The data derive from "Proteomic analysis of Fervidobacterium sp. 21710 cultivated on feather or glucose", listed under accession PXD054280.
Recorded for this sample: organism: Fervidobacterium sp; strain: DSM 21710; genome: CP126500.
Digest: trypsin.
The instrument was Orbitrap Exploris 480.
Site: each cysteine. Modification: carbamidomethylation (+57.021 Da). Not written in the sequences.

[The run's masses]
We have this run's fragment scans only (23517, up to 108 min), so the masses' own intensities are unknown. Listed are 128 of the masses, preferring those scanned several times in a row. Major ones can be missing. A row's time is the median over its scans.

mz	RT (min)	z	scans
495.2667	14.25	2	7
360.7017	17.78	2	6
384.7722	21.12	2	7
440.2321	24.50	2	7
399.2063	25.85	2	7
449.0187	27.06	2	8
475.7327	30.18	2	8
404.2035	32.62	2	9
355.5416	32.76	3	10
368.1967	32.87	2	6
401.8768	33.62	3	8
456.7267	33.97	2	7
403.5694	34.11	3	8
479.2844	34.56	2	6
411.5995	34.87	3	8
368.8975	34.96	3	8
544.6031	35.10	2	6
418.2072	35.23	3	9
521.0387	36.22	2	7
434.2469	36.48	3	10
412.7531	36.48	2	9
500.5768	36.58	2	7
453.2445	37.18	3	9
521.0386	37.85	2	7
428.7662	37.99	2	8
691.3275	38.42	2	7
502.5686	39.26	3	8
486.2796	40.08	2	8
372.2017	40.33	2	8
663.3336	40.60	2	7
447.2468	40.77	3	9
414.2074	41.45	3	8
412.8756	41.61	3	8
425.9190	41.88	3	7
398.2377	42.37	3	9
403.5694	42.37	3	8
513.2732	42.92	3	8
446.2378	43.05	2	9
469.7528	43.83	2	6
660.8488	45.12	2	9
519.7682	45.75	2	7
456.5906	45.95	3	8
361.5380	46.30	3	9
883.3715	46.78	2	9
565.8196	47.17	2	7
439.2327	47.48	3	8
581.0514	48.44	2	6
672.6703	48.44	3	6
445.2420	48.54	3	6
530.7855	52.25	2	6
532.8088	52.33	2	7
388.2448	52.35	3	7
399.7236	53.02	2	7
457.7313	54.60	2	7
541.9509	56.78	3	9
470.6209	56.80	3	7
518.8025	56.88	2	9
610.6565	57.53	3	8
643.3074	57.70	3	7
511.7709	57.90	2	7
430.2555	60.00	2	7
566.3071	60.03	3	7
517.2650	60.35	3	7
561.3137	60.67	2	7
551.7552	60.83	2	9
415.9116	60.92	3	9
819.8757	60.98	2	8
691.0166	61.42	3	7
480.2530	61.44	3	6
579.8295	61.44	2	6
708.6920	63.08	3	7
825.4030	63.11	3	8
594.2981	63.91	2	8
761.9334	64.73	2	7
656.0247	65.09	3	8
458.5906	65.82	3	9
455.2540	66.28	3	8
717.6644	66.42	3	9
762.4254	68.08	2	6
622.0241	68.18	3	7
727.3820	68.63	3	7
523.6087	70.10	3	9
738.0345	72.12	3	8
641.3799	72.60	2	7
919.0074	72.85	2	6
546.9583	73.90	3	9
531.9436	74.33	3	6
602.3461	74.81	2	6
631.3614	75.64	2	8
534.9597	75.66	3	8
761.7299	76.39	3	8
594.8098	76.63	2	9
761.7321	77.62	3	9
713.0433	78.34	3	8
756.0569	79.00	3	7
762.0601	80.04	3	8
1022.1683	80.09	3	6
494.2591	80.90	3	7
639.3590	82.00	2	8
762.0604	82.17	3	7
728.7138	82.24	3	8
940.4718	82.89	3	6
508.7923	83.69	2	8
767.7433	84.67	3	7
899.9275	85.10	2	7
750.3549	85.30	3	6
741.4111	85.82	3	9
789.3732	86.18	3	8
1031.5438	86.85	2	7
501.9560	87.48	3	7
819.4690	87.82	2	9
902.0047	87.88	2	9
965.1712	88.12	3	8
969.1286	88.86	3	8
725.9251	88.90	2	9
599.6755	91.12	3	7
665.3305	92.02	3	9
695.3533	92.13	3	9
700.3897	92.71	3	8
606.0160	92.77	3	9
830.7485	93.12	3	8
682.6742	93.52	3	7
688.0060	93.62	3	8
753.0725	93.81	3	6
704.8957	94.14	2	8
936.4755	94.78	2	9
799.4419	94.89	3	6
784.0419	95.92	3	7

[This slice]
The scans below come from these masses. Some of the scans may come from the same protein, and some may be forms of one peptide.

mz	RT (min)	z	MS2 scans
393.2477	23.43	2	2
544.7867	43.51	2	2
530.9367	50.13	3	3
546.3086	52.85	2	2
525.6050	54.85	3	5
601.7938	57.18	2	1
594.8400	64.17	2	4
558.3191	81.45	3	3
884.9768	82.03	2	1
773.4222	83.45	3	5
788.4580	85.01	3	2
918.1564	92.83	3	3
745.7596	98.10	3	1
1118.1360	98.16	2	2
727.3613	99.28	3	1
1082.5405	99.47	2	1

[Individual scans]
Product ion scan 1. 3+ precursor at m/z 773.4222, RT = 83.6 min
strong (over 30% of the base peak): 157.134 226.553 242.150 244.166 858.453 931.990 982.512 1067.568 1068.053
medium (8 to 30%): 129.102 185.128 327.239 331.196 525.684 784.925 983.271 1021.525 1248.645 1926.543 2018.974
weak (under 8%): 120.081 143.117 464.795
Putative peptide: ALGLTFFSERPGNVLTAVNSPK, high, 90%
Source protein: Alanine--glyoxylate aminotransferase family protein (ENT78_00720, A0A7V4KBD8, Fervidobacterium pennivorans)
Ions assigned:
982.512	y18^2
157.134	a2
242.150	b3
931.990	y17^2
858.453	y16^2
1067.568	y20^2
244.166	y2
784.925	y15^2
185.128	b2
129.102	y1-H2O
331.196	y3
120.081	imm F

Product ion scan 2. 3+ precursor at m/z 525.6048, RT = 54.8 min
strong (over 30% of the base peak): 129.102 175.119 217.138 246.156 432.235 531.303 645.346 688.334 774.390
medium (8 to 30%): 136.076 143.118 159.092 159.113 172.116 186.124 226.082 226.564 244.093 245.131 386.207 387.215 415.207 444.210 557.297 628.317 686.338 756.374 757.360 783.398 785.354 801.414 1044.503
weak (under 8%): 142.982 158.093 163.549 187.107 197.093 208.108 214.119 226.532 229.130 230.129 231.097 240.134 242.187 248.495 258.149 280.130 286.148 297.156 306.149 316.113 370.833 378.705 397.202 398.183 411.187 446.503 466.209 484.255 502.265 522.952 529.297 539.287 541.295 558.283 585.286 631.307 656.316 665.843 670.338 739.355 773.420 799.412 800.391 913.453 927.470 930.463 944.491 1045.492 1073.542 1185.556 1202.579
Putative peptide: MLKEEGIENVWAR, very high, 99%
Source protein: Alanine--glyoxylate aminotransferase family protein (ENT78_00720, A0A7V4KBD8, Fervidobacterium pennivorans)
Ions assigned:
432.235	y3
645.346	y5
774.390	y6
175.119	y1
246.156	y2
217.138	a2
531.303	y4
688.334	b6
757.360	y6-NH3
159.092	imm W
801.414	b7
756.374	y6-H2O
444.210	internal KEEG
186.124	internal NV-CO
415.207	y3-NH3
628.317	y5-NH3
226.082	internal EN-H2O
244.093	internal EN
245.131	b2
783.398	b7-H2O
1044.503	b9
665.843	y11^2
502.265	b4
1073.542	y9
229.130	y2-NH3
1202.579	y10
1185.556	y10-NH3
930.463	b8
656.316	b11-H2O^2
158.093	y1-NH3
214.119	internal NV
631.307	b5
484.255	b4-H2O
316.113	internal EEG
773.420	a7
208.108	y3-NH3^2
242.187	internal LK
944.491	y8
927.470	y8-NH3

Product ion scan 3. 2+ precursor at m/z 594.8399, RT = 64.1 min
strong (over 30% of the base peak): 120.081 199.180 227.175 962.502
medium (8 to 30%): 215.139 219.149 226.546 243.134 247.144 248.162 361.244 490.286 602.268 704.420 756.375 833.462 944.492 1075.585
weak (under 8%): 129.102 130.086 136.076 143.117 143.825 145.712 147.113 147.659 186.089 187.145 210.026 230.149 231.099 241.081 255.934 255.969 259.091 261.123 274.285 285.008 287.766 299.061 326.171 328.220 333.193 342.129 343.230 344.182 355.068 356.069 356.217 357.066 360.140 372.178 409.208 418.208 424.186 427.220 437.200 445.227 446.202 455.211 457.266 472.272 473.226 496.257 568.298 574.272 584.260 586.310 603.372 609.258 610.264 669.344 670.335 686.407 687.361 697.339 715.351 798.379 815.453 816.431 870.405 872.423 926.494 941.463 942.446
Putative peptide: LLEETLELTK, very high, 99%
Source protein: Alanine--glyoxylate aminotransferase family protein (ENT78_00720, A0A7V4KBD8, Fervidobacterium pennivorans)
Ions assigned:
199.180	a2
962.502	y8
227.175	b2
833.462	y7
704.420	y6
1075.585	y9
215.139	internal TL
944.492	y8-H2O
490.286	y4
361.244	y3
243.134	internal LE
248.162	y2
603.372	y5
147.113	y1
344.182	internal ETL
129.102	y1-H2O
342.129	internal EET-H2O
815.453	y7-H2O
473.226	internal LEET
356.217	b3
472.272	y4-H2O
326.171	internal ETL-H2O
259.091	internal EE
457.266	internal TLEL
360.140	internal EET
187.145	internal TL-CO
241.081	internal EE-H2O
231.099	internal ET
130.086	y1-NH3
372.178	internal LEE
586.310	b5
816.431	y7-NH3
230.149	y2-H2O
568.298	b5-H2O
686.407	y6-H2O
343.230	y3-H2O
328.220	a3

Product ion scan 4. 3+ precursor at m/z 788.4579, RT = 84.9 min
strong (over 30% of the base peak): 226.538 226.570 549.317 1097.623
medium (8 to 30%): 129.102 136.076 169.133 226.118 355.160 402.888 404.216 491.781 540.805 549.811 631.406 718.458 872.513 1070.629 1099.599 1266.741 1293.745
Putative peptide: KYLLLSPGPTPVPQEILLEGAK, high, 90%
Source protein: Alanine--glyoxylate aminotransferase family protein (ENT78_00720, A0A7V4KBD8, Fervidobacterium pennivorans)
Ions assigned:
1097.623	y10
549.317	y10^2
872.513	b8
1070.629	b10
226.118	internal PQ
129.102	y1-H2O
1293.745	y12
1266.741	b12
718.458	b6
540.805	y10-NH3^2
404.216	y4
355.160	internal PQE
136.076	imm Y
491.781	y9-H2O^2

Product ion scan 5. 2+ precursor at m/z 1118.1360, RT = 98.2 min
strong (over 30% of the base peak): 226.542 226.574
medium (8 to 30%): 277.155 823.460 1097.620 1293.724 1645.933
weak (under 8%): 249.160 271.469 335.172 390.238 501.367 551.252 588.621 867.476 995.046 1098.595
Putative peptide: YLLLSPGPTPVPQEILLEGAK, high, 90%
Source protein: Alanine--glyoxylate aminotransferase family protein (ENT78_00720, A0A7V4KBD8, Fervidobacterium pennivorans)
Ions assigned:
1097.620	y10
1645.933	y16
823.460	y16^2
277.155	b2
249.160	a2
390.238	b3

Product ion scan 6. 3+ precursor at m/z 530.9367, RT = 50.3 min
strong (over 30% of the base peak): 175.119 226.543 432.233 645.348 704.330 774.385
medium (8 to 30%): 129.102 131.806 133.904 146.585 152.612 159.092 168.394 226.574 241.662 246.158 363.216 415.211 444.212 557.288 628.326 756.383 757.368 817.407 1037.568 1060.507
Against scan 2, this peptide measures about 16.00 Da heavier. Shared peaks include scan 2's y1, y2, y3, y5 and y6. Moved by the same mass: that scan's b6 to 704.330, b7 to 817.407, b9 to 1060.507.
Putative peptide: M[Oxidation]LKEEGIENVWAR, very high, 99%
Source protein: Alanine--glyoxylate aminotransferase family protein (ENT78_00720, A0A7V4KBD8, Fervidobacterium pennivorans)
Ions assigned:
432.233	y3
774.385	y6
645.348	y5
704.330	b6
175.119	y1
246.158	y2
757.368	y6-NH3
817.407	b7
159.092	imm W
756.383	y6-H2O
444.212	internal KEEG
415.211	y3-NH3
1060.507	b9
628.326	y5-NH3

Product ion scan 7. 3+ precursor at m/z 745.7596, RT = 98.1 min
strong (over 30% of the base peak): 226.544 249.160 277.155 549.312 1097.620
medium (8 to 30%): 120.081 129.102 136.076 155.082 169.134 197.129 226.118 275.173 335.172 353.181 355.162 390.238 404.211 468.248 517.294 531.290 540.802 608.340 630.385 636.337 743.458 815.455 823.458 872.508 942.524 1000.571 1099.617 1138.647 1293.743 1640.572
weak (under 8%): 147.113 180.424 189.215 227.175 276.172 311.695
The same neutral mass as scan 5, in a different charge state and at about the same time. Recurring here: scan 5's b2, b3, y10 and y16^2.
Putative peptide: YLLLSPGPTPVPQEILLEGAK, very high, 99%
Source protein: Alanine--glyoxylate aminotransferase family protein (ENT78_00720, A0A7V4KBD8, Fervidobacterium pennivorans)
Ions assigned:
549.312	y10^2
1097.620	y10
277.155	b2
249.160	a2
872.508	y8
355.162	internal PQE
353.181	internal PGPT
169.134	internal PV-CO
136.076	imm Y
226.118	internal PQ
390.238	b3
1293.743	y12
1000.571	y9
275.173	y3
468.248	internal PQEI
743.458	y7
630.385	y6
404.211	y4
517.294	y5
823.458	y16^2
540.802	y10-NH3^2
197.129	internal PV
129.102	y1-H2O
155.082	internal PG
942.524	b9
1138.647	b11
147.113	y1
227.175	internal LL

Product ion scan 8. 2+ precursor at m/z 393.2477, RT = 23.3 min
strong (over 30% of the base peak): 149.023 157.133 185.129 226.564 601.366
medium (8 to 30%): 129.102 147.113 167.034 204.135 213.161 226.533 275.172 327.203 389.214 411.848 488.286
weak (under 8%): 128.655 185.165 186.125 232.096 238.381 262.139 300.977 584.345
Putative peptide: AIIVNAGK, very high, 99%
Source protein: Alanine--glyoxylate aminotransferase family protein (ENT78_00720, A0A7V4KBD8, Fervidobacterium pennivorans)
Ions assigned:
157.133	a2
601.366	y6
185.129	b2
389.214	y4
488.286	y5
275.172	y3
204.135	y2
147.113	y1
327.203	internal IVN
129.102	y1-H2O
213.161	internal IV
185.165	internal IV-CO
186.125	y2-H2O
584.345	y6-NH3

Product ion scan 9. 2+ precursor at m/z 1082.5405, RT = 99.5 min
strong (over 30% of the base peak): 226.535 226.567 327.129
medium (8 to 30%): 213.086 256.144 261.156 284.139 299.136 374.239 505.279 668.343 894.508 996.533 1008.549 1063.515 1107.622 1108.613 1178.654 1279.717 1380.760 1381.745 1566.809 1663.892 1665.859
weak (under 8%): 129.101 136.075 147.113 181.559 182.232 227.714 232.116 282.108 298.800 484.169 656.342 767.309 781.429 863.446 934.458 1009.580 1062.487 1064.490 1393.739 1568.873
Putative peptide: SSPDNPWTTAVNLIYMLNK, very high, 99%
Source protein: Alanine--glyoxylate aminotransferase family protein (ENT78_00720, A0A7V4KBD8, Fervidobacterium pennivorans)
Ions assigned:
327.129	internal PDN
1380.760	y12
1279.717	y11
668.343	y5
1663.892	y14
1178.654	y10
261.156	y2
374.239	y3
505.279	y4
1008.549	y8
1107.622	y9
1566.809	y13
894.508	y7
656.342	internal PWTTAV
129.101	y1-H2O
147.113	y1
484.169	b5-NH3
136.075	imm Y
781.429	y6
767.309	b7-NH3

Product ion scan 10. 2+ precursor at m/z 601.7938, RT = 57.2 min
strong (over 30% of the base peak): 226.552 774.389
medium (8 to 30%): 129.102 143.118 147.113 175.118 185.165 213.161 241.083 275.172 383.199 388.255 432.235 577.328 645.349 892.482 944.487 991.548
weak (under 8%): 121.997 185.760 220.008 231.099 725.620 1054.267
Against scan 2, this peptide measures about 372.22 Da lighter. Recurring here: scan 2's y1, y3, y5, y6 and y8.
Putative peptide: EEGIENVWAR, high, 95%
Source protein: Alanine--glyoxylate aminotransferase family protein (ENT78_00720, A0A7V4KBD8, Fervidobacterium pennivorans)
Ions assigned:
774.389	y6
944.487	y8
432.235	y3
645.349	y5
241.083	b2-H2O
175.118	y1
231.099	a2

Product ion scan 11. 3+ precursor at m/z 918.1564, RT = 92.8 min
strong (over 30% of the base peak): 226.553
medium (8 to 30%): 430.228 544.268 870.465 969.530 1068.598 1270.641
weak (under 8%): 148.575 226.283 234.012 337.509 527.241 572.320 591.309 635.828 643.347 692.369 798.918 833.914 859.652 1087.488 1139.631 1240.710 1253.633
Putative peptide: HPVYVLTSSGTGALETAVVNLVNPGEK, high, 90%
Source protein: Alanine--glyoxylate aminotransferase family protein (ENT78_00720, A0A7V4KBD8, Fervidobacterium pennivorans)
Ions assigned:
430.228	y4
1270.641	b13
969.530	y9
1068.598	y10
544.268	y5
870.465	y8
635.828	b13^2
591.309	b12-H2O^2
643.347	y6
1139.631	y11
833.914	b17-H2O^2
1240.710	y12
527.241	y5-NH3
692.369	b14^2

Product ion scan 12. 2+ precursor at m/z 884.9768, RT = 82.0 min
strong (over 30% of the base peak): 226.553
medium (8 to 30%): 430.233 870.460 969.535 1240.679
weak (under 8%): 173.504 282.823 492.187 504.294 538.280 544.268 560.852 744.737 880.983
Compared with scan 11, this peptide measures about 983.51 Da lighter. Recurring here: that scan's y5, y8 and y9.
Putative peptide: GTGALETAVVNLVNPGEK, high, 90%
Source protein: Alanine--glyoxylate aminotransferase family protein (ENT78_00720, A0A7V4KBD8, Fervidobacterium pennivorans)
Ions assigned:
969.535	y9
870.460	y8
1240.679	y12
544.268	y5

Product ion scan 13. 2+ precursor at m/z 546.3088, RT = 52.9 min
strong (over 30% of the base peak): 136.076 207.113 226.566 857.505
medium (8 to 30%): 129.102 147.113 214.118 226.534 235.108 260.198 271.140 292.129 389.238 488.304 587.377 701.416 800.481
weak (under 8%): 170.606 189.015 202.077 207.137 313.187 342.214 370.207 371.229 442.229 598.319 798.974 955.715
Putative peptide: AYGVNVVEIK, very high, 99%
Source protein: Alanine--glyoxylate aminotransferase family protein (ENT78_00720, A0A7V4KBD8, Fervidobacterium pennivorans)
Ions assigned:
136.076	imm Y
207.113	a2
857.505	y8
701.416	y6
235.108	b2
292.129	b3
129.102	y1-H2O
271.140	internal GVN
214.118	internal VN
488.304	y4
147.113	y1
389.238	y3
587.377	y5
800.481	y7
260.198	y2
371.229	y3-H2O
370.207	internal GVNV
442.229	internal NVVE
342.214	y6-H2O^2
313.187	internal VNV

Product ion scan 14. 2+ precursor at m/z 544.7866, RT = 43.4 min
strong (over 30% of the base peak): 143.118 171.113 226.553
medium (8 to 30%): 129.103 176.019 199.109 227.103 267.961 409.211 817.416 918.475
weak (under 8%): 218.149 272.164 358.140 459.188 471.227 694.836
Putative peptide: AVTPEMIEKA, moderate, 65%; none of these, very low, 35%
Source protein: Alanine--glyoxylate aminotransferase family protein (ENT78_00720, A0A7V4KBD8, Fervidobacterium pennivorans), if the peptide is right
Ions assigned:
143.118	a2
171.113	b2
409.211	y7^2
817.416	y7
918.475	y8
471.227	internal PEMI
272.164	b3
218.149	y2

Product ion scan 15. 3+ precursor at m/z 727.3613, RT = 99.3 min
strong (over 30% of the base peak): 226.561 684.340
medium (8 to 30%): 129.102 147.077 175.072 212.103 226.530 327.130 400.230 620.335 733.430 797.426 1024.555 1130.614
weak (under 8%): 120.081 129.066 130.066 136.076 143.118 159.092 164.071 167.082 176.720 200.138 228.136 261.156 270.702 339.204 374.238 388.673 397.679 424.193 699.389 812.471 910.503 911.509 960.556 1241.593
Relative to scan 9, this peptide measures about 16.00 Da heavier. The peaks in common include that scan's y2 and y3. Shifted by that mass: that scan's y5 to 684.340, y6 to 797.426, y7 to 910.503, y8 to 1024.555.
Putative peptide: SSPDNPWTTAVNLIYM[Oxidation]LNK, high, 90%
Source protein: Alanine--glyoxylate aminotransferase family protein (ENT78_00720, A0A7V4KBD8, Fervidobacterium pennivorans)
Ions assigned:
684.340	y5
797.426	y6
1024.555	y8
733.430	y6-CH4SO
147.077	a2
175.072	b2
129.102	y1-H2O
327.130	internal PDN
960.556	y8-CH4SO
424.193	internal IYM[Oxidation]
136.076	imm Y
374.238	y3
911.509	y7+i
910.503	y7
261.156	y2
159.092	imm W

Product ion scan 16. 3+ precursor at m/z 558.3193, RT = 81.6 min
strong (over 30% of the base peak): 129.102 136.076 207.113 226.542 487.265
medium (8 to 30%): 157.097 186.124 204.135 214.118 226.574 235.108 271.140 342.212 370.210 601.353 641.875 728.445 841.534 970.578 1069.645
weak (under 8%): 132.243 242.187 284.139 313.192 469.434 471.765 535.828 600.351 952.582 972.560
Against scan 13, this peptide measures about 581.33 Da heavier. Recurring here: scan 13's b2. Shifted by that mass: scan 13's y1 to 728.445 (y6 here), y2 to 841.534 (y7 here), y3 to 970.578 (y8 here), y4 to 1069.645 (y9 here).
Putative peptide: AYGVNVVEIKLPWGK, very high, 99%
Source protein: Alanine--glyoxylate aminotransferase family protein (ENT78_00720, A0A7V4KBD8, Fervidobacterium pennivorans)
Ions assigned:
136.076	imm Y
207.113	a2
487.265	y4
129.102	y1-H2O
271.140	internal GVN
970.578	y8
1069.645	y9
186.124	y2-H2O
214.118	internal VN
235.108	b2
841.534	y7
204.135	y2
370.210	internal GVNV
728.445	y6
157.097	internal GV
641.875	y11^2
284.139	internal PW
600.351	y5
242.187	internal IK

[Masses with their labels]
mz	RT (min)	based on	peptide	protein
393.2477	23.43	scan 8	AIIVNAGK	Alanine--glyoxylate aminotransferase family protein (A0A7V4KBD8)
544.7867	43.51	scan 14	AVTPEMIEKA (uncertain)	Alanine--glyoxylate aminotransferase family protein (A0A7V4KBD8), if the peptide is right
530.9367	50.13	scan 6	M[Oxidation]LKEEGIENVWAR	Alanine--glyoxylate aminotransferase family protein (A0A7V4KBD8)
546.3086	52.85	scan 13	AYGVNVVEIK	Alanine--glyoxylate aminotransferase family protein (A0A7V4KBD8)
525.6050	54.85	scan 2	MLKEEGIENVWAR	Alanine--glyoxylate aminotransferase family protein (A0A7V4KBD8)
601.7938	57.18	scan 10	EEGIENVWAR	Alanine--glyoxylate aminotransferase family protein (A0A7V4KBD8)
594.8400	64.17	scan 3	LLEETLELTK	Alanine--glyoxylate aminotransferase family protein (A0A7V4KBD8)
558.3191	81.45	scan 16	AYGVNVVEIKLPWGK	Alanine--glyoxylate aminotransferase family protein (A0A7V4KBD8)
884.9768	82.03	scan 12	GTGALETAVVNLVNPGEK	Alanine--glyoxylate aminotransferase family protein (A0A7V4KBD8)
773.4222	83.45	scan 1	ALGLTFFSERPGNVLTAVNSPK	Alanine--glyoxylate aminotransferase family protein (A0A7V4KBD8)
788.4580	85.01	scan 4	KYLLLSPGPTPVPQEILLEGAK	Alanine--glyoxylate aminotransferase family protein (A0A7V4KBD8)
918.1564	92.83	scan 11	HPVYVLTSSGTGALETAVVNLVNPGEK	Alanine--glyoxylate aminotransferase family protein (A0A7V4KBD8)
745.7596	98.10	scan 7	YLLLSPGPTPVPQEILLEGAK	Alanine--glyoxylate aminotransferase family protein (A0A7V4KBD8)
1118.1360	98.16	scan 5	YLLLSPGPTPVPQEILLEGAK	Alanine--glyoxylate aminotransferase family protein (A0A7V4KBD8)
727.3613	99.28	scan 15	SSPDNPWTTAVNLIYM[Oxidation]LNK	Alanine--glyoxylate aminotransferase family protein (A0A7V4KBD8)
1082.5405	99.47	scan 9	SSPDNPWTTAVNLIYMLNK	Alanine--glyoxylate aminotransferase family protein (A0A7V4KBD8)

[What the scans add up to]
- Scans 1, 2, 3, 4, 5, 6, 7, 8, 9, 10, 11, 12, 13, 15 and 16: 12 peptides of Alanine--glyoxylate aminotransferase family protein (ENT78_00720, A0A7V4KBD8, Fervidobacterium pennivorans). These scans cover residues 4-25, 38-47, 54-88, 99-113, 230-248, 252-264 and 278-299 of its 380 residues. Scan 14 may belong here too.